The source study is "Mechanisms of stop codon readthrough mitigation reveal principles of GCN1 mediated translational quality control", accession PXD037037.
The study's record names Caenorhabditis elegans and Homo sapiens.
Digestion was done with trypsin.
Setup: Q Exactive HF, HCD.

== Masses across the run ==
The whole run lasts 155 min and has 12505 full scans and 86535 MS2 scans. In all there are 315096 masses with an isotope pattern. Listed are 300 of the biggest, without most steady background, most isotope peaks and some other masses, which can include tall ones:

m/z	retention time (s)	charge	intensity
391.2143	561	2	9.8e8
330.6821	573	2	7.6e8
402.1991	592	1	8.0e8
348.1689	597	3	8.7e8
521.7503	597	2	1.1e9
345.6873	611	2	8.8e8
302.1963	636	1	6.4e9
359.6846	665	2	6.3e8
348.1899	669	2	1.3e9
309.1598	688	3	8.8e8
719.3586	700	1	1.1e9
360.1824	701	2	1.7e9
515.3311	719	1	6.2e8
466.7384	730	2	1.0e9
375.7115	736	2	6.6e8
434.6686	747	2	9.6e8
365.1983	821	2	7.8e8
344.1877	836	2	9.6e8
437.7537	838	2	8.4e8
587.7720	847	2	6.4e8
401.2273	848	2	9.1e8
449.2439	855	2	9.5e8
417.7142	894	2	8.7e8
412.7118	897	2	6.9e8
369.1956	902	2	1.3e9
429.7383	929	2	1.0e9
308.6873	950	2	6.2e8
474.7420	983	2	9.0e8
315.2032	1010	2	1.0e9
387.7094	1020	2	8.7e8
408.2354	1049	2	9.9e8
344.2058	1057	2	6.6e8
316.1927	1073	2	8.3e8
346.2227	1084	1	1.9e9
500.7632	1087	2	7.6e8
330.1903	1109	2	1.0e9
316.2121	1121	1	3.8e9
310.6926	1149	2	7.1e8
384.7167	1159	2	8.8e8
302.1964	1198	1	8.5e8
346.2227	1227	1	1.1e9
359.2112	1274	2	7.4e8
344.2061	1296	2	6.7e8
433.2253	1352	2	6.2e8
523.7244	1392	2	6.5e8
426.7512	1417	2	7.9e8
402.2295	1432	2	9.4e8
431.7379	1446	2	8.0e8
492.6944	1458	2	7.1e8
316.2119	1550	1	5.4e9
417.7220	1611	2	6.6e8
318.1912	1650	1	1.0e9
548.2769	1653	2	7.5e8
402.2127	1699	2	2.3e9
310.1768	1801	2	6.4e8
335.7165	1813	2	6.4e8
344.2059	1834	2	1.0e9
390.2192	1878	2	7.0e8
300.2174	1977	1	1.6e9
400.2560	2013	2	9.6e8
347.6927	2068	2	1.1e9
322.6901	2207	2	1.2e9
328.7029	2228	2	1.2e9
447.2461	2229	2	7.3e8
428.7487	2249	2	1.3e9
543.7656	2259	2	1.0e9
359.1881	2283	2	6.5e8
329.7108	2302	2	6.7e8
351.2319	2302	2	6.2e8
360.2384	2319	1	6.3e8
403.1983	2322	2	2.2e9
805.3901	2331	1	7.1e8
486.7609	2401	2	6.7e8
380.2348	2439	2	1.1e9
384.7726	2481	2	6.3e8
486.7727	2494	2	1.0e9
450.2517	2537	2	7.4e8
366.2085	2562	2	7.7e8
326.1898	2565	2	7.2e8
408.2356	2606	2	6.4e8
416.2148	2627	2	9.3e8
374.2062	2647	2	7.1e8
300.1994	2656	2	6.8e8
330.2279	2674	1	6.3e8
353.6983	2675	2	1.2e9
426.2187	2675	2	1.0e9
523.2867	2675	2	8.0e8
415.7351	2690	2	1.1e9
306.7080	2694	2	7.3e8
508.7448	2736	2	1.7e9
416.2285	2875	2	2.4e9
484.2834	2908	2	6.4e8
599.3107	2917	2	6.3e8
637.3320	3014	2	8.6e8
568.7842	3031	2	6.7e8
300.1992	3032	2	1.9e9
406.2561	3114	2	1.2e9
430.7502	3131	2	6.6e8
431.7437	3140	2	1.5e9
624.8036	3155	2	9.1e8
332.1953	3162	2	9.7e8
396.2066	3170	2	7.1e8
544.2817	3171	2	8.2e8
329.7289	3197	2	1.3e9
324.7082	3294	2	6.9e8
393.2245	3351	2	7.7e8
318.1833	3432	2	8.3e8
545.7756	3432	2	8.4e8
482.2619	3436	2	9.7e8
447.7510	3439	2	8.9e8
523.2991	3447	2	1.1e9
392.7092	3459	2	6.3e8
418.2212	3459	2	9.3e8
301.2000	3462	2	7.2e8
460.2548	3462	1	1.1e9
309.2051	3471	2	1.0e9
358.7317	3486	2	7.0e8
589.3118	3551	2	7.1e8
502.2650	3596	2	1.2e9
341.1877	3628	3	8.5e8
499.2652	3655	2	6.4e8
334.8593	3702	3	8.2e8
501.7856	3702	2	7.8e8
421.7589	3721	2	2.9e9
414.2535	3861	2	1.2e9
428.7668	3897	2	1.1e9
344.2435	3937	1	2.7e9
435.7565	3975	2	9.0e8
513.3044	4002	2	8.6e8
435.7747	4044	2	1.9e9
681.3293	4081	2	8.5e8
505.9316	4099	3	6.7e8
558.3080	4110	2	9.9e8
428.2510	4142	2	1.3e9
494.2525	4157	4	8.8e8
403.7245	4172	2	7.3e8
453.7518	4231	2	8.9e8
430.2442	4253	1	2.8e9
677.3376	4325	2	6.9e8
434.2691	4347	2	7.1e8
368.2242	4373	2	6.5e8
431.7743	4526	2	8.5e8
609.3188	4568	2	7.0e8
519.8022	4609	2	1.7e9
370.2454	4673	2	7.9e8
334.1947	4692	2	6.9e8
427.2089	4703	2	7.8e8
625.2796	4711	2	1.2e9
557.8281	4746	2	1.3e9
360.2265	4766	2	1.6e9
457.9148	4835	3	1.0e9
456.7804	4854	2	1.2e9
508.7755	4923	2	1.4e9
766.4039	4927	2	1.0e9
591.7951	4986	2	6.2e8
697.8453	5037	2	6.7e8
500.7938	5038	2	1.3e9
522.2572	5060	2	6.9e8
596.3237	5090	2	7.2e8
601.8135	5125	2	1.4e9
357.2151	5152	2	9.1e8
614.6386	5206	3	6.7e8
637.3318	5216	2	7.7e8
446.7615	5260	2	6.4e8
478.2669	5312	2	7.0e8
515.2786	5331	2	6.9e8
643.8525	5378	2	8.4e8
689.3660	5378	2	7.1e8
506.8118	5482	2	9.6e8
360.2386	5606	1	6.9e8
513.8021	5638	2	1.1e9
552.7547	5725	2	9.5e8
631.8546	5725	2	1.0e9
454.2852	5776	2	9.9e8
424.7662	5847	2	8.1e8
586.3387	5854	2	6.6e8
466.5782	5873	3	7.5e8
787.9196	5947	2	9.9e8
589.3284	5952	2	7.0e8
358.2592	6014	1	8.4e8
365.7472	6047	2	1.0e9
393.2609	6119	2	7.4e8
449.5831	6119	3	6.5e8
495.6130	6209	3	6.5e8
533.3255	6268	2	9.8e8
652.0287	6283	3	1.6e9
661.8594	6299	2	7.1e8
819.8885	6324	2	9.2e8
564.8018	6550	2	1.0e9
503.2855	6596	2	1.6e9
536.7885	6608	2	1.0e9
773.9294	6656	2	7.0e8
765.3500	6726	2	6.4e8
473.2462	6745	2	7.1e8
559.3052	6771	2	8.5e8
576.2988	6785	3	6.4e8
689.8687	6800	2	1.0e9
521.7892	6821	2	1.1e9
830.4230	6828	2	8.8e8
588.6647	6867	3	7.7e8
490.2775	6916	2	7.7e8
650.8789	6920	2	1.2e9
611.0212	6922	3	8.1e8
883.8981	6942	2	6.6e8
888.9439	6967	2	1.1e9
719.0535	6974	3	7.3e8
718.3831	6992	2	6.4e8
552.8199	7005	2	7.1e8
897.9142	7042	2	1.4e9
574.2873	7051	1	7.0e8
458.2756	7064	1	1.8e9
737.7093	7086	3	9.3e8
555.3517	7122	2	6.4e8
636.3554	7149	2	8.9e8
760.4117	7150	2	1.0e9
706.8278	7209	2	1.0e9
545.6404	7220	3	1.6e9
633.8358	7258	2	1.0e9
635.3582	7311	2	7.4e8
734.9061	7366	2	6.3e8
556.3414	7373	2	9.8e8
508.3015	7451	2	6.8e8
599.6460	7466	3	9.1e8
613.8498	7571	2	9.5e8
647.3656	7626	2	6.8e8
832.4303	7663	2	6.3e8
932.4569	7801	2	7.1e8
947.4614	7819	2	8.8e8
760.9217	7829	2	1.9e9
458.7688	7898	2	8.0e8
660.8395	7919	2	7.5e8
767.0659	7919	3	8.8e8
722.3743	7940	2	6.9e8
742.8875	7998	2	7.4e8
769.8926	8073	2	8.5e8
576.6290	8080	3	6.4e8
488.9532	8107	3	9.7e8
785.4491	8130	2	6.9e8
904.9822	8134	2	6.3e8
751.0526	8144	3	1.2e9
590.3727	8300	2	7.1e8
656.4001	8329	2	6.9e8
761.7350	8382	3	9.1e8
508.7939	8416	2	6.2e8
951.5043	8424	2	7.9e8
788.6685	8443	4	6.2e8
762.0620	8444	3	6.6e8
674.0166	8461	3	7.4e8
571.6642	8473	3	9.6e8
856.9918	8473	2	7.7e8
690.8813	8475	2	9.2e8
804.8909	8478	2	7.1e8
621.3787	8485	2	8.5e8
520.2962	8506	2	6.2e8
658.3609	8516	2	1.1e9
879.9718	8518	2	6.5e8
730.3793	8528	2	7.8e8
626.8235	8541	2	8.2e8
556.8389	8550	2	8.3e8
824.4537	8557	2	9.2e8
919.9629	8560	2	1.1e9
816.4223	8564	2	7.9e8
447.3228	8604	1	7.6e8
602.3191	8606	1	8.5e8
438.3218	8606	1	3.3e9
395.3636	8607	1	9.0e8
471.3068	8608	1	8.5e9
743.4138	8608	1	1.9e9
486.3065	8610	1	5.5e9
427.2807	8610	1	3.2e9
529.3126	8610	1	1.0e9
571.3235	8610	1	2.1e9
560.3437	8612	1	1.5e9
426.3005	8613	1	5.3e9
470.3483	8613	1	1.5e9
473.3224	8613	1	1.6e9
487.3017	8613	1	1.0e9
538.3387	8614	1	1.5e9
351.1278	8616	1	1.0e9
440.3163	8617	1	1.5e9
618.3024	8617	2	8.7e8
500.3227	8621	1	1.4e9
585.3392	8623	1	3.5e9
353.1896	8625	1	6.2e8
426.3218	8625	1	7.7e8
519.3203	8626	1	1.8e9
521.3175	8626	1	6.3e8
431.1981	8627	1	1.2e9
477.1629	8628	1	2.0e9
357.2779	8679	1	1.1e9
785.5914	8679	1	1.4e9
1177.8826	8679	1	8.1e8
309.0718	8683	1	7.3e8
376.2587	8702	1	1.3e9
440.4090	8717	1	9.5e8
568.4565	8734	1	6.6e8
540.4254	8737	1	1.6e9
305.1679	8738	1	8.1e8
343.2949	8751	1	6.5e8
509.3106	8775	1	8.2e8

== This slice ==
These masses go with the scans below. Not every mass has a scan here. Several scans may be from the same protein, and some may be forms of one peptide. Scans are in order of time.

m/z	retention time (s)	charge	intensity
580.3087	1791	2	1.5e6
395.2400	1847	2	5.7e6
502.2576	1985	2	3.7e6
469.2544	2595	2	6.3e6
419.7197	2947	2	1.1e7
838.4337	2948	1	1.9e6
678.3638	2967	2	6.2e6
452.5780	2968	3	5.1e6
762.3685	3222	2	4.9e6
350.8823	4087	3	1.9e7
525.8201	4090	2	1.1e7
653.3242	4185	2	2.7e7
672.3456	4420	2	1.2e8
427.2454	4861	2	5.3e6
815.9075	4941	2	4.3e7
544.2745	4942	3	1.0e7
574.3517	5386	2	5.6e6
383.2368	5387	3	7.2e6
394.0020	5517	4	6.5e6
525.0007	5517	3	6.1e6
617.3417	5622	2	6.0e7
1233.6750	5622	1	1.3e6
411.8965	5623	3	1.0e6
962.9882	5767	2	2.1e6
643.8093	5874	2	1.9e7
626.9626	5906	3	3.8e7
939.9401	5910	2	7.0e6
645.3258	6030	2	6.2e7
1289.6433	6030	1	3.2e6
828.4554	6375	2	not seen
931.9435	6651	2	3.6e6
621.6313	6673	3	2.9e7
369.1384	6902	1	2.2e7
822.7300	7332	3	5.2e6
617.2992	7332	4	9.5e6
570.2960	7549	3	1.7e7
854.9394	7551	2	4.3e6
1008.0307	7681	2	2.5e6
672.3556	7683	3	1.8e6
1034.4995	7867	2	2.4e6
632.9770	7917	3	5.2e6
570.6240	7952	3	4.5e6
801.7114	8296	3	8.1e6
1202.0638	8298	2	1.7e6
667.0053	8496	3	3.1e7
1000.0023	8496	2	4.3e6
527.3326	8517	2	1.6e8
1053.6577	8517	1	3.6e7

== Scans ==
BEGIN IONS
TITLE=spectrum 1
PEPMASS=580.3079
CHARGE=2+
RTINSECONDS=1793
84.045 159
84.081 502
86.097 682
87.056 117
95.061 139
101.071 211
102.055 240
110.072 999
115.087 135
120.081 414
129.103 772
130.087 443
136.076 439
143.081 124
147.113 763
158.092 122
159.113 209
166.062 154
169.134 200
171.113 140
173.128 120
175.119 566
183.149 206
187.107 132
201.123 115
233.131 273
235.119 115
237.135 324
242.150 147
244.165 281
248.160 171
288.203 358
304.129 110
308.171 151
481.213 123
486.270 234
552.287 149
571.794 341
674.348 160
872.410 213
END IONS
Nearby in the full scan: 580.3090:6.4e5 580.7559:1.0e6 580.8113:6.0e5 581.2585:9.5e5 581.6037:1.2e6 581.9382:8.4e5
Peaks accounted for: 84.045 (imm E-H2O), 86.097 (imm L/I), 101.071 (imm Q), 102.055 (imm E), 158.092 (y1-NH3), 175.119 (y1), 288.203 (y2), 486.270 (b4), 571.794 (precursor-NH3++), 674.348 (y5), 872.410 (b7)
Best hit: RLTDQEELR, probability 0.90
Source protein: RNA-binding protein RO60 (rop-1, Q27274)

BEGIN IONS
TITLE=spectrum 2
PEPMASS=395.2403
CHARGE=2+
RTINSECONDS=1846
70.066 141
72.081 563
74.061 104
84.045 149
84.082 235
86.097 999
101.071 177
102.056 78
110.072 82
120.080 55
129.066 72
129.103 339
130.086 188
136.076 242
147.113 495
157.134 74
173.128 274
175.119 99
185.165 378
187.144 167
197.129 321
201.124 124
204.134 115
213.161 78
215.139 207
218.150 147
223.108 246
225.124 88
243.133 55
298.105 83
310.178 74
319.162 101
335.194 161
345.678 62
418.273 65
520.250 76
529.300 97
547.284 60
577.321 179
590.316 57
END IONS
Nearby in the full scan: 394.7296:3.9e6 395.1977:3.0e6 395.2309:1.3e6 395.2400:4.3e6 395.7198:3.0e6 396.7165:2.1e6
Peaks accounted for: 72.081 (imm V), 74.061 (imm T), 84.045 (imm E-H2O), 84.082 (imm K-NH3), 86.097 (imm L/I), 102.056 (imm E), 129.103 (y1-H2O), 130.086 (y1-NH3), 147.113 (y1), 185.165 (a2), 213.161 (b2), 215.139 (int. LE-CO), 225.124 (int. LE-H2O), 243.133 (int. LE), 335.194 (y3), 577.321 (y5)
Best hit: VILESTK, probability 0.70
Source protein: Probable coatomer subunit gamma (copg-1, Q22498), if the peptide is right

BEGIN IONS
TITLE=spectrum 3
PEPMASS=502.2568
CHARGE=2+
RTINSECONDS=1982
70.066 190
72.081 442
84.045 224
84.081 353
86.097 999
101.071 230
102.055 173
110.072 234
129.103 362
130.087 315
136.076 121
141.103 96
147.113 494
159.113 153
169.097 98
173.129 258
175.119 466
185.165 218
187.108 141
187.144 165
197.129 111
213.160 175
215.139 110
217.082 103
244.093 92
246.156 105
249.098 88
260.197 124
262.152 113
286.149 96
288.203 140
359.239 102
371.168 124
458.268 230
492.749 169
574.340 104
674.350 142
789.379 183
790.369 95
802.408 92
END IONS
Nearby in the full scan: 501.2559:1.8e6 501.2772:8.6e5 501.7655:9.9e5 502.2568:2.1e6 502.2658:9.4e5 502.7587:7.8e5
Against scan 1, the neutral mass is about 156.10 Da lighter. The peaks in common include scan 1's y1, y2 and y5.
Peaks accounted for: 84.045 (imm E-H2O), 86.097 (imm L/I), 101.071 (imm Q), 102.055 (imm E), 175.119 (y1), 187.144 (a2), 197.129 (b2-H2O), 215.139 (b2), 288.203 (y2), 674.350 (y5), 789.379 (y6)
Best hit: LTDQEELR, probability 0.98
Source protein: RNA-binding protein RO60 (rop-1, Q27274)

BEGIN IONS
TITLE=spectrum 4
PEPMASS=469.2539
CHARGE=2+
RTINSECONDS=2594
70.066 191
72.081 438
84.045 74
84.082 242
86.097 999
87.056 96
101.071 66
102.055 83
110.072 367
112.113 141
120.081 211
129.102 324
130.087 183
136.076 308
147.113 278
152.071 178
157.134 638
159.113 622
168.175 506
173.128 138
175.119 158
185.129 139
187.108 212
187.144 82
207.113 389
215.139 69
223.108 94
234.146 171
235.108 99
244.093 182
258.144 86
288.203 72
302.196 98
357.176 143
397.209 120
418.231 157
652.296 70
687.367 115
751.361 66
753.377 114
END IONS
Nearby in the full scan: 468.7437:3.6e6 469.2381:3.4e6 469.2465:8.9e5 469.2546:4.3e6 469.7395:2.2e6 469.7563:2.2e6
Peaks accounted for: 84.045 (imm E-H2O), 84.082 (imm K-NH3), 86.097 (imm L/I), 87.056 (imm N), 102.055 (imm E), 129.102 (y1-H2O), 130.087 (y1-NH3), 136.076 (imm Y), 147.113 (y1), 157.134 (a2), 185.129 (b2), 234.146 (y2), 357.176 (int. INE), 397.209 (y3), 753.377 (y6)
Best hit: AINEIYSK, probability 0.95
Source protein: Ribosome-recycling factor, mitochondrial (mrrf-1, P91478)

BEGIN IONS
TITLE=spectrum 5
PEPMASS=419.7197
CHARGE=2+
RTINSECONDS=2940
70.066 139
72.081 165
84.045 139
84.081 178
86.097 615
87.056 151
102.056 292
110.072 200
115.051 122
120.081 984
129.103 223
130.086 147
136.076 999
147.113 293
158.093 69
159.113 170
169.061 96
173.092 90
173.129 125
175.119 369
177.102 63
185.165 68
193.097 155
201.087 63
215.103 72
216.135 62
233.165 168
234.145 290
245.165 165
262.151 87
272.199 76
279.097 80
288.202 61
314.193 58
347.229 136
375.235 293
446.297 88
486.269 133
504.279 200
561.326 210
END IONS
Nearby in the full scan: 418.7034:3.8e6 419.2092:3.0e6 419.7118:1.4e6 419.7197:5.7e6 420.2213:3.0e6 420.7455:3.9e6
Peaks accounted for: 72.081 (imm V), 84.081 (imm K-NH3), 86.097 (imm L/I), 87.056 (a2), 115.051 (b2), 129.103 (y1-H2O), 130.086 (y1-NH3), 136.076 (imm Y), 147.113 (y1), 215.103 (int. DV), 216.135 (y2-H2O), 234.145 (y2), 279.097 (int. YD), 347.229 (y3), 446.297 (y4), 561.326 (y5)
Best hit: GGYDVLSK, probability 0.95
Source protein: Probable coatomer subunit gamma (copg-1, Q22498)

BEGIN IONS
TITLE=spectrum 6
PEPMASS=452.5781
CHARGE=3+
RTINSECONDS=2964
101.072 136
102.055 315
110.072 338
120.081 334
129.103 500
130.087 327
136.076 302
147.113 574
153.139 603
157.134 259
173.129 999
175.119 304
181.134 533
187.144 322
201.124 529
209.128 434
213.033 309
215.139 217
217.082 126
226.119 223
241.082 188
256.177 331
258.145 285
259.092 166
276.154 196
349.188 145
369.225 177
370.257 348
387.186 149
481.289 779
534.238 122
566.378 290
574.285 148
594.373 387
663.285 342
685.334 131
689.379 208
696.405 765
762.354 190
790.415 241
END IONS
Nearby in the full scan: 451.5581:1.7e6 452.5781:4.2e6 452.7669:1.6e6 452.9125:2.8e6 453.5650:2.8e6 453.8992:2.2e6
Peaks accounted for: 101.072 (imm Q), 102.055 (imm E), 120.081 (b2-NH3++), 129.103 (y1-H2O), 130.087 (y1-NH3), 147.113 (y1), 256.177 (b2), 258.145 (y2-H2O), 276.154 (y2), 387.186 (y3-H2O), 481.289 (b4), 534.238 (y4), 566.378 (a5), 594.373 (b5), 663.285 (y5), 762.354 (y6)
Best hit: RVPQLVEEEEK, probability 0.99
Source protein: Probable coatomer subunit gamma (copg-1, Q22498)

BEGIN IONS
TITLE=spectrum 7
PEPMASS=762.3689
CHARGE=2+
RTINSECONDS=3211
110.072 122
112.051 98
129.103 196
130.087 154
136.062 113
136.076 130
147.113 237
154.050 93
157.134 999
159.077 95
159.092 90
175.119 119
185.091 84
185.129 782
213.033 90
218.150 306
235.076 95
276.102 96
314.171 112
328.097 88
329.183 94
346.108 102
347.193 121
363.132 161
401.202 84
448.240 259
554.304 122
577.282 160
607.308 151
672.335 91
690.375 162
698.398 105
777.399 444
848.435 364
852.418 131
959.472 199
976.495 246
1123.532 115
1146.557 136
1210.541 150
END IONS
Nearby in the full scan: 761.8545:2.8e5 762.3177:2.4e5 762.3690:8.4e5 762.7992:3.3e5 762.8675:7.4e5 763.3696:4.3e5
Peaks accounted for: 129.103 (y1-H2O), 130.087 (y1-NH3), 147.113 (y1), 157.134 (a2), 159.077 (int. AS), 185.129 (b2), 218.150 (y2), 235.076 (int. SM(ox)), 276.102 (int. M(ox)Q), 314.171 (b3), 329.183 (y3-H2O), 347.193 (y3), 363.132 (int. SM(ox)Q), 401.202 (b4), 448.240 (y4), 577.282 (y5), 777.399 (y7), 848.435 (y8), 959.472 (y9-NH3), 976.495 (y9), 1123.532 (y10), 1146.557 (y11-CH4SO)
Best hit: ALESM(ox)QASLETEAK, probability 0.99
Source protein: Myosin-4 (unc-54, P02566)

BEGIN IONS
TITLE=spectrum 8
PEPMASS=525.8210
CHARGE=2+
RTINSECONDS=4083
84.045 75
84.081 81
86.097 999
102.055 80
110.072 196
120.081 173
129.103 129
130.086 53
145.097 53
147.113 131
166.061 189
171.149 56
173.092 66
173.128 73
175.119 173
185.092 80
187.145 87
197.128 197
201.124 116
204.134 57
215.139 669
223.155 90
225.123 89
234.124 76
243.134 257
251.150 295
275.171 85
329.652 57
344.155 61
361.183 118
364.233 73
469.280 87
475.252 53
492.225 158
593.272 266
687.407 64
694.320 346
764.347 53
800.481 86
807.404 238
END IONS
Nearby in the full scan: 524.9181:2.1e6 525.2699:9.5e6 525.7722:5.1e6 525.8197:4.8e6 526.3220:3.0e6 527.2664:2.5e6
Peaks accounted for: 84.045 (imm E-H2O), 84.081 (imm K-NH3), 86.097 (imm L/I), 102.055 (imm E), 110.072 (imm H), 129.103 (y1-H2O), 130.086 (y1-NH3), 147.113 (y1), 204.134 (y2), 223.155 (a2), 251.150 (b2), 275.171 (y3), 364.233 (b3), 469.280 (y9++), 475.252 (y5), 687.407 (y7), 800.481 (y8)
Best hit: IHLVIAEAGK, probability 0.99
Source protein: Proteasome subunit beta type-1 (pbs-6, P34286)

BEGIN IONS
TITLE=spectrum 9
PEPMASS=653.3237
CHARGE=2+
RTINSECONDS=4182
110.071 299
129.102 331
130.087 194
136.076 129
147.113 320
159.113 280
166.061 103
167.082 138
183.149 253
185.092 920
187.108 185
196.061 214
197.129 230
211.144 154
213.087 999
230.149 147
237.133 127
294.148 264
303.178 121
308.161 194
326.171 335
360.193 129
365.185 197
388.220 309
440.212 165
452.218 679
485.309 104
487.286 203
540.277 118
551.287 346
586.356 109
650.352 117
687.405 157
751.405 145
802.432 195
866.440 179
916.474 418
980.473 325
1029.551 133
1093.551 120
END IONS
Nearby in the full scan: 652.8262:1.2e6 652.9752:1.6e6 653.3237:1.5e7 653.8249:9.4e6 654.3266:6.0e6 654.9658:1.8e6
Peaks accounted for: 129.102 (y1-H2O), 130.087 (y1-NH3), 147.113 (y1), 159.113 (int. VS-CO), 183.149 (int. PL-CO), 185.092 (a2), 187.108 (int. VS), 211.144 (int. PL), 213.087 (b2), 230.149 (y2-CH4SO), 294.148 (y2), 308.161 (b3-H2O), 326.171 (b3), 365.185 (y3), 388.220 (y4-CH4SO), 440.212 (b4), 452.218 (y4), 487.286 (y5-CH4SO), 551.287 (y5), 586.356 (y6-CH4SO), 650.352 (y6), 687.405 (y7-CH4SO), 751.405 (y7), 802.432 (y8-CH4SO), 866.440 (y8), 916.474 (y9-CH4SO), 980.473 (y9), 1093.551 (y10)
Best hit: DPLNDTVVSAM(ox)K, probability 0.99
Source protein: Myosin-4 (unc-54, P02566)

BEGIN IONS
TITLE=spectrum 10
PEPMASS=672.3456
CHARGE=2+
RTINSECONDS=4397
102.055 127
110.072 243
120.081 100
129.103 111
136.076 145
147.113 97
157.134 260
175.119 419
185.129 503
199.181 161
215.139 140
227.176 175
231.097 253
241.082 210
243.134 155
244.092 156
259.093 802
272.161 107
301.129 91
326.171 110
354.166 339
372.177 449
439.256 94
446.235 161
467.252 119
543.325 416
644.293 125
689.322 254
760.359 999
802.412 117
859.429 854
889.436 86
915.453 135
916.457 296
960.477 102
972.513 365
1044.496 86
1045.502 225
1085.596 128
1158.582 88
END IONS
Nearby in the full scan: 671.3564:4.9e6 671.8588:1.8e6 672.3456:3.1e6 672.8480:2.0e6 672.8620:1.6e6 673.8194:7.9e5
Peaks accounted for: 102.055 (a1), 175.119 (y1), 199.181 (int. LL-CO), 215.139 (int. EL-CO), 227.176 (int. LL), 231.097 (a2), 241.082 (b2-H2O), 243.134 (int. EL), 244.092 (int. NE), 259.093 (b2), 354.166 (b3-H2O), 372.177 (b3), 446.235 (y4), 467.252 (b4-H2O), 689.322 (y6), 760.359 (y7), 859.429 (y8), 972.513 (y9), 1085.596 (y10)
Best hit: EELLVANEAAER, probability 0.99
Source protein: Myosin-4 (unc-54, P02566)

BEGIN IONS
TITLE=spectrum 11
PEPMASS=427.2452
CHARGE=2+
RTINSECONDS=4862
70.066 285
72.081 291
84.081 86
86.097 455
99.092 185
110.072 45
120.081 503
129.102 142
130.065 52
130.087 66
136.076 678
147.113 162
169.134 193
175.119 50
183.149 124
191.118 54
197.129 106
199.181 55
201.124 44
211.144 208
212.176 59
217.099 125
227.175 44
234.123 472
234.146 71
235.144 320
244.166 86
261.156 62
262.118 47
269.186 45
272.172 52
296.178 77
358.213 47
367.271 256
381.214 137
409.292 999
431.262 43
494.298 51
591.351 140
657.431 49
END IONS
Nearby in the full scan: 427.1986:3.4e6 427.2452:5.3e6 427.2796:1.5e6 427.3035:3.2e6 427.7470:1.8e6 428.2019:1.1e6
Peaks accounted for: 70.066 (imm P), 72.081 (imm V), 84.081 (imm K-NH3), 86.097 (imm L/I), 120.081 (imm F), 129.102 (y1-H2O), 130.087 (y1-NH3), 136.076 (imm Y), 147.113 (y1), 183.149 (int. PL-CO), 211.144 (int. PL), 234.146 (y2), 235.144 (a2), 296.178 (y5++), 358.213 (int. PLF), 381.214 (y3), 494.298 (y4), 591.351 (y5)
Best hit: VYPLFSK, probability 0.90
Source protein: CRAL-TRIO domain-containing protein (CELE_F20G2.3, Q93546)

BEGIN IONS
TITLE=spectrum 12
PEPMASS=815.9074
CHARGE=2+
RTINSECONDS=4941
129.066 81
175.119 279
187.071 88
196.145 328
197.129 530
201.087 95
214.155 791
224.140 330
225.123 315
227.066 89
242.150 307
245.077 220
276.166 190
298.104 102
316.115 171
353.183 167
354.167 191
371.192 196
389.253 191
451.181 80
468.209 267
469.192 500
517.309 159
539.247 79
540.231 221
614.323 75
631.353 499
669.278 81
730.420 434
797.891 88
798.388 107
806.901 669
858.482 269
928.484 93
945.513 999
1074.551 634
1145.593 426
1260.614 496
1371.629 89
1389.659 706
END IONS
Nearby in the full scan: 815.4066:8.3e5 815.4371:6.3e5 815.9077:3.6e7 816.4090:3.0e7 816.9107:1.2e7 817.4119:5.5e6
Peaks accounted for: 175.119 (y1), 187.071 (int. DA), 201.087 (int. AE), 214.155 (a2), 224.140 (b2-H2O), 225.123 (b2-NH3), 227.066 (int. ED-H2O), 242.150 (b2), 245.077 (int. ED), 276.166 (y2), 298.104 (int. EDA-H2O), 316.115 (int. EDA), 353.183 (b3-H2O), 354.167 (b3-NH3), 371.192 (b3), 389.253 (y3), 468.209 (b4-H2O), 469.192 (b4-NH3), 517.309 (y4), 539.247 (b5-H2O), 540.231 (b5-NH3), 614.323 (y5-NH3), 631.353 (y5), 669.278 (b6-NH3), 730.420 (y6), 806.901 (precursor-H2O++), 858.482 (y7), 928.484 (y8-NH3), 945.513 (y8), 1074.551 (y9), 1145.593 (y10), 1260.614 (y11), 1389.659 (y12)
Best hit: QLEDAESQVNQLTR, probability 0.99
Source protein: Myosin-4 (unc-54, P02566)

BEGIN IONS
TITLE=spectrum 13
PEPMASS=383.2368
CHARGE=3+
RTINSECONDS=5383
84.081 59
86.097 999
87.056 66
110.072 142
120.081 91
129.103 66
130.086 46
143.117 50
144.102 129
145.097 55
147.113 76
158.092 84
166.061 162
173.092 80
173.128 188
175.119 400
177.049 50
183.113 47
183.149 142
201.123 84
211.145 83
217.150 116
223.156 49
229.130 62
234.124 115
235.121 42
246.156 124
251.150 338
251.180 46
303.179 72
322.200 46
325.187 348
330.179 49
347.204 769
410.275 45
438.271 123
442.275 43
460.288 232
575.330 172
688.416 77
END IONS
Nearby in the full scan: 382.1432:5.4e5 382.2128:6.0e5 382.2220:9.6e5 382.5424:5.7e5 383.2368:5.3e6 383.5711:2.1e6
Peaks accounted for: 86.097 (imm L/I), 87.056 (imm N), 110.072 (imm H), 145.097 (int. TA-CO), 158.092 (y1-NH3), 173.092 (int. TA), 175.119 (y1), 183.149 (int. PI-CO), 211.145 (int. PI), 223.156 (a2), 229.130 (y2-NH3), 235.121 (int. HP), 246.156 (y2), 251.150 (b2), 325.187 (int. PIN), 330.179 (y3-NH3), 347.204 (y3), 438.271 (int. PINL), 442.275 (y4-H2O), 460.288 (y4), 575.330 (b5), 688.416 (b6)
Best hit: IHPINLLTAR, probability 0.99
Source protein: RNA-binding protein RO60 (rop-1, Q27274)

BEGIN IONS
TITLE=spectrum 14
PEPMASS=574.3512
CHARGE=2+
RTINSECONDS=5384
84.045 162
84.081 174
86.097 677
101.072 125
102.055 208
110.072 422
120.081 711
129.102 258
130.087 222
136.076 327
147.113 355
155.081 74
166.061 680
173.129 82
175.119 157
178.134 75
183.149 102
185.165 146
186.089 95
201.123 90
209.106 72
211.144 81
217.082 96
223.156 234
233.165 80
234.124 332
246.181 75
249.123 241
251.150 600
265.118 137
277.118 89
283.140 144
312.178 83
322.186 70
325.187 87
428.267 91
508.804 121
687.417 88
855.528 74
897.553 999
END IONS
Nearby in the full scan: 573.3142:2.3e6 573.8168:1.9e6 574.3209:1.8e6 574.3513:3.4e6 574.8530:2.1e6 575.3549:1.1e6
Peaks accounted for: 86.097 (imm L/I), 110.072 (imm H), 175.119 (y1), 223.156 (a2), 251.150 (b2), 325.187 (int. PIN), 508.804 (y9-H2O++), 687.417 (y6), 897.553 (y8)
Best hit: IHPINLLTAR, probability 0.90
Source protein: RNA-binding protein RO60 (rop-1, Q27274)

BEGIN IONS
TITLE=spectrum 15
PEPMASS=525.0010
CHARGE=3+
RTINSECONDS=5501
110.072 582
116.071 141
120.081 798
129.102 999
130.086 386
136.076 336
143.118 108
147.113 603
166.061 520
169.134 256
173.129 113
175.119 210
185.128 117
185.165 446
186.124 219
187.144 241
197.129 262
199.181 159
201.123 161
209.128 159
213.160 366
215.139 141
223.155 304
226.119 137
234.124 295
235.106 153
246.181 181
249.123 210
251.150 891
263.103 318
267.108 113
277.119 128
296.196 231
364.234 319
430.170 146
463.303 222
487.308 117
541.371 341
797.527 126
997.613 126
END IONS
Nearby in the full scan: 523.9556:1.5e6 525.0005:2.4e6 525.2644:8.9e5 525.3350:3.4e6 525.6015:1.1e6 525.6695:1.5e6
Against scan 8, this peptide measures about 522.35 Da heavier. The peaks in common include that scan's b2, b3 and y1. Moved by the same mass: scan 8's y3 to 797.527 (y8 here), y5 to 997.613 (y10 here).
Peaks accounted for: 110.072 (imm H), 129.102 (y1-H2O), 130.086 (y1-NH3), 147.113 (y1), 173.129 (y3++), 223.155 (a2), 246.181 (y2), 251.150 (b2), 296.196 (int. PVV), 364.234 (b3), 463.303 (b4), 487.308 (y14+++), 541.371 (y5), 797.527 (y8), 997.613 (y10)
Best hit: IHLVIAEAGKPVVVK, probability 0.99
Source protein: Proteasome subunit beta type-1 (pbs-6, P34286)

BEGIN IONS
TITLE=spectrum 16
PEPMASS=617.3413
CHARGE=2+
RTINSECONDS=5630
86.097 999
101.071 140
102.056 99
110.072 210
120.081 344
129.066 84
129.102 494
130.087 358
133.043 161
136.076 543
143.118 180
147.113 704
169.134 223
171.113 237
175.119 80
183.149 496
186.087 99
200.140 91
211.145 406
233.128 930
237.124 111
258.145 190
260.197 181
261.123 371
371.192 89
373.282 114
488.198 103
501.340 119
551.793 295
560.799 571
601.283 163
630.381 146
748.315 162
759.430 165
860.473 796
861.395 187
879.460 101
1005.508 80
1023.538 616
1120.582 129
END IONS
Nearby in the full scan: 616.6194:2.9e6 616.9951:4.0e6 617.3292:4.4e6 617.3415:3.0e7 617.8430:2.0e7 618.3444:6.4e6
Peaks accounted for: 86.097 (imm L/I), 101.071 (imm Q), 102.056 (imm E), 129.102 (y1-H2O), 130.087 (y1-NH3), 136.076 (imm Y), 147.113 (y1), 183.149 (a2), 211.145 (b2), 233.128 (int. PY-CO), 260.197 (y2), 261.123 (int. PY), 371.192 (int. EQL), 373.282 (y3), 488.198 (int. TEEQ), 501.340 (y4), 551.793 (y9-H2O++), 560.799 (y9++), 630.381 (y5), 748.315 (int. PYTEEQ), 759.430 (y6), 860.473 (y7), 861.395 (b7), 1023.538 (y8), 1120.582 (y9)
Best hit: LPYTEEQLIK, probability 0.99
Source protein: RNA-binding protein RO60 (rop-1, Q27274)

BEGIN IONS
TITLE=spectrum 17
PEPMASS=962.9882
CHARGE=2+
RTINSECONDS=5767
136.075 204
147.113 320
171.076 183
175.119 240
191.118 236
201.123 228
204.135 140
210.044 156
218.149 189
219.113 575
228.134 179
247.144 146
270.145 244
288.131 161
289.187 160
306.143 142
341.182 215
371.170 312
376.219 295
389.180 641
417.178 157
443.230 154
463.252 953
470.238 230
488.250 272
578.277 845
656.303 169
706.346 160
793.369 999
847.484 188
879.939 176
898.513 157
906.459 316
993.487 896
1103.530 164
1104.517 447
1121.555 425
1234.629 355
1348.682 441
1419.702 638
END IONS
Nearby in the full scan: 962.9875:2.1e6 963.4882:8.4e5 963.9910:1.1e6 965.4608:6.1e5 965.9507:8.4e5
Peaks accounted for: -
Best hit: not identified

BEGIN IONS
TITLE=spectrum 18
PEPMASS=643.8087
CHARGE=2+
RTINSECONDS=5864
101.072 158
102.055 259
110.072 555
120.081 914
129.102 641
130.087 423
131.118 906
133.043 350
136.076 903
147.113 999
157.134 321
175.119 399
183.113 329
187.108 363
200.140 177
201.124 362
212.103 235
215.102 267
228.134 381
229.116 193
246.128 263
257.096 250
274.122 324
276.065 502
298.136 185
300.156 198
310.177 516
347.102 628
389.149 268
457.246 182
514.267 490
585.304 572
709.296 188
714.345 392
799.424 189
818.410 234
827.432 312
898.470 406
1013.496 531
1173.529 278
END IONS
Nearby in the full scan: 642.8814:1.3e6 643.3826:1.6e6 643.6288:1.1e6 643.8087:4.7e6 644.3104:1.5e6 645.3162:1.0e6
Peaks accounted for: 102.055 (imm E), 120.081 (imm F), 129.102 (y1-H2O), 130.087 (y1-NH3), 133.043 (imm C(cam)), 136.076 (imm Y), 147.113 (y1), 246.128 (a2), 274.122 (b2), 276.065 (int. C(cam)D), 300.156 (int. DAL), 310.177 (y2), 347.102 (int. C(cam)DA), 389.149 (b3), 457.246 (y3), 514.267 (y4), 585.304 (y5), 714.345 (y6), 827.432 (y7), 898.470 (y8), 1013.496 (y9), 1173.529 (y10)
Best hit: IC(cam)DALEAGFYK, probability 0.99
Source protein: RNA-binding protein RO60 (rop-1, Q27274)

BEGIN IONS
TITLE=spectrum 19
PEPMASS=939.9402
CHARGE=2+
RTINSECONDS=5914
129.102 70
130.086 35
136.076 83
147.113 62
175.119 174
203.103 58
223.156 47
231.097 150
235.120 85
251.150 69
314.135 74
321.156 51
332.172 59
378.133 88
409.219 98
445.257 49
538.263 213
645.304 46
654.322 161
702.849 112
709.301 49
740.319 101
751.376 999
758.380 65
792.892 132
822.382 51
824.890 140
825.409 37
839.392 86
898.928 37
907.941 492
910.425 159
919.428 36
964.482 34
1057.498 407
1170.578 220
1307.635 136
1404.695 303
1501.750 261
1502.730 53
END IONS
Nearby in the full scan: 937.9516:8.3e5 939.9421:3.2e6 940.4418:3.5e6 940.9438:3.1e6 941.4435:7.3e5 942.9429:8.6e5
Peaks accounted for: 136.076 (imm Y), 175.119 (y1), 203.103 (a2), 223.156 (int. HL-CO), 231.097 (b2), 235.120 (int. PH), 251.150 (int. HL), 314.135 (b3-CH4SO), 321.156 (y2-NH3), 332.172 (int. PPH), 378.133 (b3), 409.219 (y3), 445.257 (int. PPHL), 538.263 (y4), 645.304 (b6-CH4SO), 654.322 (y11++), 702.849 (y12++), 709.301 (b6), 740.319 (y6), 751.376 (y13++), 758.380 (b7-CH4SO), 792.892 (y14-CH4SO++), 822.382 (b7), 824.890 (y14++), 839.392 (y7), 907.941 (precursor-CH4SO++), 910.425 (y8), 1057.498 (y9), 1170.578 (y10), 1307.635 (y11), 1404.695 (y12), 1501.750 (y13)
Best hit: TEM(ox)PPHLFAVSDEAYR, probability 0.99
Source protein: Myosin-4 (unc-54, P02566) (or a close relative)

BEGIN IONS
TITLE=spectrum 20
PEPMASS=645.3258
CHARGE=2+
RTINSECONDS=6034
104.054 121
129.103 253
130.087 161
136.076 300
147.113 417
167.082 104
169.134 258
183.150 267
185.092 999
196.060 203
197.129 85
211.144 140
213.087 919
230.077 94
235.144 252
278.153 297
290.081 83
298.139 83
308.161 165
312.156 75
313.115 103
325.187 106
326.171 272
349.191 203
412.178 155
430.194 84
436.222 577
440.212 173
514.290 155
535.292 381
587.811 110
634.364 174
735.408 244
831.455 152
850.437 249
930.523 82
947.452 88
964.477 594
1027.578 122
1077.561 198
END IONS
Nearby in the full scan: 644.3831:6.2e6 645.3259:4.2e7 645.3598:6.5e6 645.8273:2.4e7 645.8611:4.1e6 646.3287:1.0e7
Against scan 9, this peptide measures about 16.00 Da lighter. Shared peaks include that scan's b2, b3, b4 and y1. Moved by the same mass: that scan's y2 to 278.153, y3 to 349.191, y4 to 436.222, y5 to 535.292, y6 to 634.364.
Peaks accounted for: 104.054 (imm M), 129.103 (y1-H2O), 130.087 (y1-NH3), 147.113 (y1), 183.150 (int. PL-CO), 185.092 (a2), 211.144 (int. PL), 213.087 (b2), 230.077 (int. ND), 278.153 (y2), 308.161 (b3-H2O), 325.187 (int. PLN), 326.171 (b3), 349.191 (y3), 430.194 (int. NDTV), 436.222 (y4), 440.212 (b4), 535.292 (y5), 587.811 (y11++), 634.364 (y6), 735.408 (y7), 850.437 (y8), 947.452 (y9-NH3), 964.477 (y9), 1077.561 (y10)
Best hit: DPLNDTVVSAMK, probability 0.99
Source protein: Myosin-4 (unc-54, P02566)

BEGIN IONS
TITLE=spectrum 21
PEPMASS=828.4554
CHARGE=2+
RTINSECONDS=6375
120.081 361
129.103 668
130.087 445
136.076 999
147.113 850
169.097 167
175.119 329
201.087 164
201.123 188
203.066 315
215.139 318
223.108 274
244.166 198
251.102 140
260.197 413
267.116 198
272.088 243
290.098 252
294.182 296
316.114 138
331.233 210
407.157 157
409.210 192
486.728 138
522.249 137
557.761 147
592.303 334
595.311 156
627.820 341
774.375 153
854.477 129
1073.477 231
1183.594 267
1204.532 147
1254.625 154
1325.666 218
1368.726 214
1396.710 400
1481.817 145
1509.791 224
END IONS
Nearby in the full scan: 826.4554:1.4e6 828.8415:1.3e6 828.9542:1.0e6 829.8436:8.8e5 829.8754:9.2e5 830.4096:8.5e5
Peaks accounted for: 129.103 (y1-H2O), 130.087 (y1-NH3), 147.113 (y1), 215.139 (a2), 260.197 (y2), 316.114 (int. DEA), 331.233 (y3), 592.303 (b10++), 627.820 (b11++), 854.477 (b7), 1183.594 (b10), 1254.625 (b11), 1325.666 (b12), 1396.710 (b13), 1509.791 (b14)
Best hit: EIQVRLDEAEAAALK, probability 0.90
Source protein: Myosin-4 (unc-54, P02566)
Probably mixed in: SDSYMDAEYSVDFK/2 at m/z 828.84, with 203.066 (b2), 290.098 (b3), 294.182 (y2), 409.210 (y3), 595.311 (y5), 1073.477 (y9)

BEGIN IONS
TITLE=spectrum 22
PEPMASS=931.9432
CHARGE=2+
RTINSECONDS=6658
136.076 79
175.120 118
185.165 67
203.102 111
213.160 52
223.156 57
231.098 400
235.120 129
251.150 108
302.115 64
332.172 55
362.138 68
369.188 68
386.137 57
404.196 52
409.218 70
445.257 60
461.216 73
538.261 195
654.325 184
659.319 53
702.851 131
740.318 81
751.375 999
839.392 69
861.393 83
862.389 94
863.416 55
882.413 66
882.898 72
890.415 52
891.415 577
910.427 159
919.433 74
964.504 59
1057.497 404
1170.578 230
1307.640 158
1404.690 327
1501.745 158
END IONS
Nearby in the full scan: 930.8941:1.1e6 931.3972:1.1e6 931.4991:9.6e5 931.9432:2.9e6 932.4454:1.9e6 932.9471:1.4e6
Compared with scan 19, this peptide measures about 15.99 Da lighter. Shared peaks include that scan's y9, y10, y11, y11++, y12, y12++, y13 and y13++. Shifted by that mass: that scan's b3 to 362.138.
Peaks accounted for: 136.076 (imm Y), 175.120 (y1), 203.102 (a2), 223.156 (int. HL-CO), 231.098 (b2), 235.120 (int. PH), 251.150 (int. HL), 332.172 (int. PPH), 362.138 (b3), 409.218 (y3), 445.257 (int. PPHL), 538.261 (y4), 654.325 (y11++), 702.851 (y12++), 740.318 (y6), 751.375 (y13++), 839.392 (y7), 910.427 (y8), 1057.497 (y9), 1170.578 (y10), 1307.640 (y11), 1404.690 (y12), 1501.745 (y13)
Best hit: TEMPPHLFAVSDEAYR, probability 0.99
Source protein: Myosin-4 (unc-54, P02566) (or a close relative)

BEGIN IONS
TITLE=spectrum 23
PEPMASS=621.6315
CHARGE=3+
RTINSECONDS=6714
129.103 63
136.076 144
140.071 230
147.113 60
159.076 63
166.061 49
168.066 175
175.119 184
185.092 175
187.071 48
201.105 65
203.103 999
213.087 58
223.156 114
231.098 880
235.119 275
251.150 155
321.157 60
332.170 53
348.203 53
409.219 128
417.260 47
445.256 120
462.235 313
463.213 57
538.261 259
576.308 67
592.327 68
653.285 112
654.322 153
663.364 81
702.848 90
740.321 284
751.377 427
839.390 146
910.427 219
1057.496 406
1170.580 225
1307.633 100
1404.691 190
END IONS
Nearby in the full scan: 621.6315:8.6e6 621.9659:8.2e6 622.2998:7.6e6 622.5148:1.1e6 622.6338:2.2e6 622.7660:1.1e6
The same neutral mass as scan 22, at another charge. Shared peaks include that scan's y8, y9, y10, y11, y11++, y12, y12++ and y13++.
Peaks accounted for: 136.076 (imm Y), 175.119 (y1), 203.103 (a2), 213.087 (b2-H2O), 223.156 (int. HL-CO), 231.098 (b2), 235.119 (int. PH), 251.150 (int. HL), 321.157 (y2-NH3), 332.170 (int. PPH), 348.203 (int. PHL), 409.219 (y3), 445.256 (int. PPHL), 463.213 (int. MPPH), 538.261 (y4), 592.327 (int. PPHLF), 653.285 (y5), 654.322 (y11++), 663.364 (int. PPHLFA), 702.848 (y12++), 740.321 (y6), 751.377 (y13++), 839.390 (y7), 910.427 (y8), 1057.496 (y9), 1170.580 (y10), 1307.633 (y11), 1404.691 (y12)
Best hit: TEMPPHLFAVSDEAYR, probability 0.99
Source protein: Myosin-4 (unc-54, P02566) (or a close relative)

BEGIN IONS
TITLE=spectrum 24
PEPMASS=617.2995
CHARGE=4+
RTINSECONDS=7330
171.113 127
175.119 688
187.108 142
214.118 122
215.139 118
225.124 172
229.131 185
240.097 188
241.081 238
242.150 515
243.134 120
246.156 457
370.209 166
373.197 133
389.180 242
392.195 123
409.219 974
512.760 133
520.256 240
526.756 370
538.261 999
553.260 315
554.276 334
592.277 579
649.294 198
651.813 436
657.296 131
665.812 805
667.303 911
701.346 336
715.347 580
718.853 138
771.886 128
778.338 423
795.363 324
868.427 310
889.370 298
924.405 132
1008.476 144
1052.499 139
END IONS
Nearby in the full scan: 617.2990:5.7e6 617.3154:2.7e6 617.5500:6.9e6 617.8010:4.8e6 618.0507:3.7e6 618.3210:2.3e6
Peaks accounted for: 175.119 (y1), 215.139 (int. LE-CO), 225.124 (b2-NH3), 229.131 (y2-NH3), 242.150 (b2), 243.134 (int. LE), 246.156 (y2), 370.209 (b3), 389.180 (y6-H2O++), 392.195 (y3-NH3), 409.219 (y3), 520.256 (y4-H2O), 526.756 (b8++), 538.261 (y4), 592.277 (b9++), 649.294 (y5-H2O), 657.296 (b10-NH3++), 665.812 (b10++), 667.303 (y5), 715.347 (b11++), 771.886 (b12++), 778.338 (y6-NH3), 795.363 (y6), 924.405 (y7), 1052.499 (b8)
Best hit: LQQFFNHHMFVLEQEEYAR, probability 0.99
Source protein: Myosin-4 (unc-54, P02566) (or a close relative)

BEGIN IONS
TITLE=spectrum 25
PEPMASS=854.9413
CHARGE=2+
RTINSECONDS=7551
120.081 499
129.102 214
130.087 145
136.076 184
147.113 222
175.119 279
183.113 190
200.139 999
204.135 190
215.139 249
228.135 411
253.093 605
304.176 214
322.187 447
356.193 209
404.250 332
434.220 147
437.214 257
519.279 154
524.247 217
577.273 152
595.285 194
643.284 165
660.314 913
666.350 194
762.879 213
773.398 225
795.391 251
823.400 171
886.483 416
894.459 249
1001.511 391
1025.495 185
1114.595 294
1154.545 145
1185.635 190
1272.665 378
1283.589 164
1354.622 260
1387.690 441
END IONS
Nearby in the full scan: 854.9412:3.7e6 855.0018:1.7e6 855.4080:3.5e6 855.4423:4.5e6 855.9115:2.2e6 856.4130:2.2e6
Peaks accounted for: 175.119 (y1), 253.093 (int. HD), 304.176 (b3-H2O), 322.187 (b3), 434.220 (y3), 437.214 (b4), 524.247 (b5), 577.273 (b6-H2O), 595.285 (b6), 643.284 (y5-NH3), 660.314 (y5), 762.879 (y13++), 773.398 (y6), 823.400 (b8), 886.483 (y7), 1001.511 (y8), 1114.595 (y9), 1185.635 (y10), 1272.665 (y11), 1387.690 (y12)
Best hit: ALHDSALDLIPEVC(cam)R, probability 0.99
Source protein: RNA-binding protein RO60 (rop-1, Q27274)
Probably mixed in: NIQAEEMVEFDSGIK/2 at m/z 855.41, with 147.113 (y1), 228.135 (b2), 356.193 (b3), 404.250 (y4), 519.279 (y5), 666.350 (y6), 795.391 (y7), 894.459 (y8), 1025.495 (y9), 1154.545 (y10), 1283.589 (y11), 1354.622 (y12)

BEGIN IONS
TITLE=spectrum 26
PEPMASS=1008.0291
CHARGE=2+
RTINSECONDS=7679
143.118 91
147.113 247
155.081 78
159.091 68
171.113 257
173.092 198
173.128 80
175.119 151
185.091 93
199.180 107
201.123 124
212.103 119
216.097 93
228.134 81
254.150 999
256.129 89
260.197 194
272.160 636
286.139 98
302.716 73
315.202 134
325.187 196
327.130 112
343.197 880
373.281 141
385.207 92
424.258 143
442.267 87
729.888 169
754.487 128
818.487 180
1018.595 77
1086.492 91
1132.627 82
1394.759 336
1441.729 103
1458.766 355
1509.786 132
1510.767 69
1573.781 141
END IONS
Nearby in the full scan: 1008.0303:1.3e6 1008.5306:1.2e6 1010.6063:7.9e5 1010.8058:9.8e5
Peaks accounted for: 143.118 (int. VA-CO), 147.113 (y1), 155.081 (b2-H2O), 171.113 (int. VA), 173.092 (b2), 173.128 (int. TV-CO), 201.123 (int. TV), 212.103 (int. PN), 228.134 (int. NI), 254.150 (b3-H2O), 260.197 (y2), 272.160 (b3), 286.139 (int. AVD), 315.202 (a4), 325.187 (b4-H2O), 327.130 (int. DPN), 343.197 (b4), 373.281 (y3), 385.207 (int. VAVD), 424.258 (b5-H2O), 442.267 (b5), 729.888 (y13++), 818.487 (y7), 1018.595 (y9), 1132.627 (y10), 1394.759 (y13-CH4SO), 1441.729 (y13-NH3), 1458.766 (y13), 1509.786 (y14-CH4SO), 1573.781 (y14)
Best hit: ATVAVDPNDNSIAM(ox)NIIIK, probability 0.99
Source protein: Probable coatomer subunit gamma (copg-1, Q22498)

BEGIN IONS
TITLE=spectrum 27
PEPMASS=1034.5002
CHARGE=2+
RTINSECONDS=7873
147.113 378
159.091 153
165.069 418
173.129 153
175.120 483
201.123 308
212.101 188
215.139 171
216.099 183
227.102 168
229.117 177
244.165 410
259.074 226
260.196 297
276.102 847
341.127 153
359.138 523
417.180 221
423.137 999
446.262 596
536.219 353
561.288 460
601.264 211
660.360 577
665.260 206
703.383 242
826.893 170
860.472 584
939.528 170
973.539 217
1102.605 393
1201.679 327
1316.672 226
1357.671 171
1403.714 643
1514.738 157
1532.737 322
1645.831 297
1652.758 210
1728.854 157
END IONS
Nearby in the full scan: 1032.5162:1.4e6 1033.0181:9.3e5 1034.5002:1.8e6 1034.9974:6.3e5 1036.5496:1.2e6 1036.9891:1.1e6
Peaks accounted for: 147.113 (y1), 173.129 (int. TV-CO), 201.123 (int. TV), 212.101 (b2-CH4SO), 215.139 (int. IT), 229.117 (int. VE), 259.074 (b2-NH3), 260.196 (y2), 276.102 (b2), 359.138 (b3-CH4SO), 423.137 (b3), 446.262 (y4), 536.219 (b4), 561.288 (y5), 601.264 (b5-CH4SO), 660.360 (y6), 665.260 (b5), 860.472 (y8), 973.539 (y9), 1102.605 (y10), 1201.679 (y11), 1316.672 (y12), 1403.714 (y13), 1514.738 (y14-H2O), 1645.831 (y15)
Best hit: M(ox)QM(ox)LESDVEITVVDGELK, probability 0.99
Source protein: RNA-binding protein RO60 (rop-1, Q27274)

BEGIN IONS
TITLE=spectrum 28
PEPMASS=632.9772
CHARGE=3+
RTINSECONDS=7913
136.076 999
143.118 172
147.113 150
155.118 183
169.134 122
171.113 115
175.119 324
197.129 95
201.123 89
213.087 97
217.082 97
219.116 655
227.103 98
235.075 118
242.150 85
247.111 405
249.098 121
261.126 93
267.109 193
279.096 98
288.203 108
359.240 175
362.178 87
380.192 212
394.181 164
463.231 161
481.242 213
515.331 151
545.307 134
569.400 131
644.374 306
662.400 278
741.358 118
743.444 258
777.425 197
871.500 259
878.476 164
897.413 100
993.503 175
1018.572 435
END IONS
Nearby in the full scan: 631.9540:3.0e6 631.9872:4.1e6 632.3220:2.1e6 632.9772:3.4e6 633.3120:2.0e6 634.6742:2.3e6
Peaks accounted for: 136.076 (imm Y), 175.119 (y1), 217.082 (int. DT), 249.098 (b2-H2O), 267.109 (b2), 279.096 (int. YD), 288.203 (y2), 380.192 (b3), 463.231 (b4-H2O), 481.242 (b4), 515.331 (y4), 662.400 (y5), 741.358 (b6), 777.425 (y6), 878.476 (y7), 993.503 (y8)
Best hit: EHLTPYYDTDFNLLR, probability 0.99
Source protein: CRAL-TRIO domain-containing protein (CELE_F20G2.3, Q93546)

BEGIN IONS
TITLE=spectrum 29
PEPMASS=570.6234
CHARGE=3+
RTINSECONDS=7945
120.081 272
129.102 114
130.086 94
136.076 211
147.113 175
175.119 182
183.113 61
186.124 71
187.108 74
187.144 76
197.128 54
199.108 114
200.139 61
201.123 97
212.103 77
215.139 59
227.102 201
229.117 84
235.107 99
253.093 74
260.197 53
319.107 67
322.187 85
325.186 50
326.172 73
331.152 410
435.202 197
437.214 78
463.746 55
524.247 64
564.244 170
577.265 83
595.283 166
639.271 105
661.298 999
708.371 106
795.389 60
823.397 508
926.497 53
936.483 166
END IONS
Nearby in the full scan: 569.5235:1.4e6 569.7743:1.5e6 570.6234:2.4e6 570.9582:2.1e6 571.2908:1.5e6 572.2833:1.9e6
Peaks accounted for: -
Best hit: unknown

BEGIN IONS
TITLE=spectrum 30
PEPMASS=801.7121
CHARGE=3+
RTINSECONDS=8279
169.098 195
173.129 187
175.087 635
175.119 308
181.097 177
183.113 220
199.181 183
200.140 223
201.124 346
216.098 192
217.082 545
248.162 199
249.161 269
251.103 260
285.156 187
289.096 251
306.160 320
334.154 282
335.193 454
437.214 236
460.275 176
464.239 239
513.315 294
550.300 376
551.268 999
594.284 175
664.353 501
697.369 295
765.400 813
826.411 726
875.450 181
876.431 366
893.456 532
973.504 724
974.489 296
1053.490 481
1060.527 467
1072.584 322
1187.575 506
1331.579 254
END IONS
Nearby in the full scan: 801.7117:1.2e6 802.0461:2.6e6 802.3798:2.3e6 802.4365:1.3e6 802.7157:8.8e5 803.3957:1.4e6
Peaks accounted for: 173.129 (int. IS-CO), 181.097 (b2-H2O), 183.113 (int. IS-H2O), 201.124 (int. IS), 217.082 (int. SE), 248.162 (y2), 289.096 (int. C(cam)Q), 335.193 (y3), 437.214 (b4), 464.239 (y4), 550.300 (b5), 551.268 (y5), 664.353 (y6), 697.369 (b6), 765.400 (y7), 826.411 (b7), 875.450 (y8-H2O), 876.431 (y8-NH3), 893.456 (y8), 1053.490 (y9), 1187.575 (b10), 1331.579 (y11)
Best hit: TPTHLFEFVDYC(cam)QTISESTK, probability 0.99
Source protein: RNA-binding protein RO60 (rop-1, Q27274)

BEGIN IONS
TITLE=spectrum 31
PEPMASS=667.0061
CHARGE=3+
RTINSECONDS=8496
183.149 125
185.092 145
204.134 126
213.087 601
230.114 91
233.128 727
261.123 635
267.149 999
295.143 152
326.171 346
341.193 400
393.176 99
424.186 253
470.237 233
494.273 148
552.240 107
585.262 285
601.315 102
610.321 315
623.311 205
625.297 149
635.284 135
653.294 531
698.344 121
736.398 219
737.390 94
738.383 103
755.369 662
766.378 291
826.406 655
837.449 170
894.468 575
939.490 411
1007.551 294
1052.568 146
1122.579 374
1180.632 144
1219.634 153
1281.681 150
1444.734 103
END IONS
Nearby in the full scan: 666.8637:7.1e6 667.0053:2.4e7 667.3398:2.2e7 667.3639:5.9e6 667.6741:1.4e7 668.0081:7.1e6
Peaks accounted for: 204.134 (y2), 230.114 (int. TGA), 267.149 (a2), 295.143 (b2), 341.193 (y3), 393.176 (int. YTGA), 424.186 (int. PYY), 470.237 (y4), 585.262 (y5), 653.294 (int. PYYTGA), 698.344 (y6), 755.369 (y7), 826.406 (y8), 939.490 (y9), 1052.568 (y10), 1180.632 (y12), 1281.681 (y13), 1444.734 (y14)
Best hit: FFPYYTGAILAGIDEHGK, probability 0.99
Source protein: Proteasome subunit beta type-1 (pbs-6, P34286)
Probably mixed in: IPDLGTLEATFR/2 at m/z 666.86, with 326.171 (b3), 494.273 (y4), 623.311 (y5), 736.398 (y6), 837.449 (y7), 894.468 (y8), 1007.551 (y9), 1122.579 (y10), 1219.634 (y11)

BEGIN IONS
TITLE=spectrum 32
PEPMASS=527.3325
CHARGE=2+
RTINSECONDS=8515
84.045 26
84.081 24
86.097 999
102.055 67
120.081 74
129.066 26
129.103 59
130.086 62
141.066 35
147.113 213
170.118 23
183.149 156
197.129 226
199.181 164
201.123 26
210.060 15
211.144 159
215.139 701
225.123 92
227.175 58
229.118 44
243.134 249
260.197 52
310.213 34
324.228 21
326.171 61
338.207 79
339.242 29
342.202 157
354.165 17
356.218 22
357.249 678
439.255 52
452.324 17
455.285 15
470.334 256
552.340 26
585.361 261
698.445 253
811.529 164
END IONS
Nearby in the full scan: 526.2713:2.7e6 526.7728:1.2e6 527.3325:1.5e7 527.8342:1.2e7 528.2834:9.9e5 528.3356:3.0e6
Peaks accounted for: 84.045 (imm E-H2O), 84.081 (imm K-NH3), 86.097 (imm L/I), 102.055 (a1), 129.103 (y1-H2O), 130.086 (y1-NH3), 147.113 (y1), 183.149 (int. LP-CO), 199.181 (int. LL-CO), 201.123 (int. LD-CO), 211.144 (int. LP), 215.139 (a2), 225.123 (b2-H2O), 227.175 (int. LL), 229.118 (int. LD), 243.134 (b2), 260.197 (y2), 324.228 (int. LPI), 326.171 (int. DLP), 338.207 (b3-H2O), 342.202 (int. LLD), 356.218 (b3), 357.249 (y3), 439.255 (int. LDLP), 452.324 (y4-H2O), 455.285 (int. LLLD), 470.334 (y4), 585.361 (y5), 698.445 (y6), 811.529 (y7)
Best hit: ELLLDLPIK, probability 0.99
Source protein: Myosin-4 (unc-54, P02566)

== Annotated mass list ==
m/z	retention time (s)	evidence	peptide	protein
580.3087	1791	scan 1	RLTDQEELR	rop-1
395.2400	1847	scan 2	VILESTK (uncertain)	copg-1, if the peptide is right
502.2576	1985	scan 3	LTDQEELR	rop-1
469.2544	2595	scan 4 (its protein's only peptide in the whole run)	AINEIYSK	mrrf-1 (rests on one peptide)
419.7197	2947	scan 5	GGYDVLSK	copg-1
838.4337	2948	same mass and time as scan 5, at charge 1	GGYDVLSK	copg-1
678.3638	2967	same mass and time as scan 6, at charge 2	RVPQLVEEEEK	copg-1
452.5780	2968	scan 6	RVPQLVEEEEK	copg-1
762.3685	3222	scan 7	ALESM(ox)QASLETEAK	unc-54
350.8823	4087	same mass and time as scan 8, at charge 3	IHLVIAEAGK	pbs-6
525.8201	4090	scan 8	IHLVIAEAGK	pbs-6
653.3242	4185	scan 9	DPLNDTVVSAM(ox)K	unc-54
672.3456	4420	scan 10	EELLVANEAAER	unc-54
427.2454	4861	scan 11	VYPLFSK	CRAL-TRIO domain-containing protein (Q93546)
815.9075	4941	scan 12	QLEDAESQVNQLTR	unc-54
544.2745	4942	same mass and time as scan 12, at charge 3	QLEDAESQVNQLTR	unc-54
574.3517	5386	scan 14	IHPINLLTAR	rop-1
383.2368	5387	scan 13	IHPINLLTAR	rop-1
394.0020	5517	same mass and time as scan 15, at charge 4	IHLVIAEAGKPVVVK	pbs-6
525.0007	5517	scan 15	IHLVIAEAGKPVVVK	pbs-6
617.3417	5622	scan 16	LPYTEEQLIK	rop-1
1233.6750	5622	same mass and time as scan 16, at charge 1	LPYTEEQLIK	rop-1
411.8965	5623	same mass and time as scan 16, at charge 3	LPYTEEQLIK	rop-1
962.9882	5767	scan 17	no label	-
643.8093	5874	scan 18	IC(cam)DALEAGFYK	rop-1
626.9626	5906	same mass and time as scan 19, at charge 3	TEM(ox)PPHLFAVSDEAYR	unc-54 (or a close relative)
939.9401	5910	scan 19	TEM(ox)PPHLFAVSDEAYR	unc-54 (or a close relative)
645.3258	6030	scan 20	DPLNDTVVSAMK	unc-54
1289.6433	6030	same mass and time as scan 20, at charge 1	DPLNDTVVSAMK	unc-54
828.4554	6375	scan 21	EIQVRLDEAEAAALK	unc-54
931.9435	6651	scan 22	TEMPPHLFAVSDEAYR	unc-54 (or a close relative)
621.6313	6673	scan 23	TEMPPHLFAVSDEAYR	unc-54 (or a close relative)
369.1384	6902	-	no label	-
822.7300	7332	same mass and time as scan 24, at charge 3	LQQFFNHHMFVLEQEEYAR	unc-54 (or a close relative)
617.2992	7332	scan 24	LQQFFNHHMFVLEQEEYAR	unc-54 (or a close relative)
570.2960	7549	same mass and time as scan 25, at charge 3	ALHDSALDLIPEVC(cam)R	rop-1
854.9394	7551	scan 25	ALHDSALDLIPEVC(cam)R	rop-1
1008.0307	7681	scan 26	ATVAVDPNDNSIAM(ox)NIIIK	copg-1
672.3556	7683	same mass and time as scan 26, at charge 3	ATVAVDPNDNSIAM(ox)NIIIK	copg-1
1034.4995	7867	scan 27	M(ox)QM(ox)LESDVEITVVDGELK	rop-1
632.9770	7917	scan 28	EHLTPYYDTDFNLLR	CRAL-TRIO domain-containing protein (Q93546)
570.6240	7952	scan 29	no label	-
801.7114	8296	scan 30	TPTHLFEFVDYC(cam)QTISESTK	rop-1
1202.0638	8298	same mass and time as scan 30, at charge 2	TPTHLFEFVDYC(cam)QTISESTK	rop-1
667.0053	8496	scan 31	FFPYYTGAILAGIDEHGK	pbs-6
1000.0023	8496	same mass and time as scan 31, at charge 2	FFPYYTGAILAGIDEHGK	pbs-6
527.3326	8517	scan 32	ELLLDLPIK	unc-54
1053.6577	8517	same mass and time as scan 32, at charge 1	ELLLDLPIK	unc-54

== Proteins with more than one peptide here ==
- Scans 1, 3, 13, 14, 16, 18, 25, 27 and 30: 8 peptides of RNA-binding protein RO60 (rop-1, Q27274). These scans cover residues 32-49, 172-206, 315-324, 411-419, 423-432 and 453-463 of its 643 residues.
- Scans 5, 6 and 26: 3 peptides of Probable coatomer subunit gamma (copg-1, Q22498). These scans cover residues 588-598 and 829-855 of its 870 residues. Scan 2 may belong here too.
- Scans 7, 9, 10, 12, 19, 20, 21, 22, 23, 24 and 32: 8 peptides of Myosin-4 (unc-54, P02566). These scans cover residues 144-159, 298-306, 484-502, 599-610, 1299-1312, 1602-1615, 1695-1706 and 1801-1815 of its 1963 residues. 2 of the peptides could also come from a close relative.
- Scans 8, 15 and 31: 3 peptides of Proteasome subunit beta type-1 (pbs-6, P34286). These scans cover residues 144-161 and 237-251 of its 258 residues.
- Scans 11 and 28: 2 peptides of CRAL-TRIO domain-containing protein (CELE_F20G2.3, Q93546). These scans cover residues 20-34 and 327-333 of its 377 residues.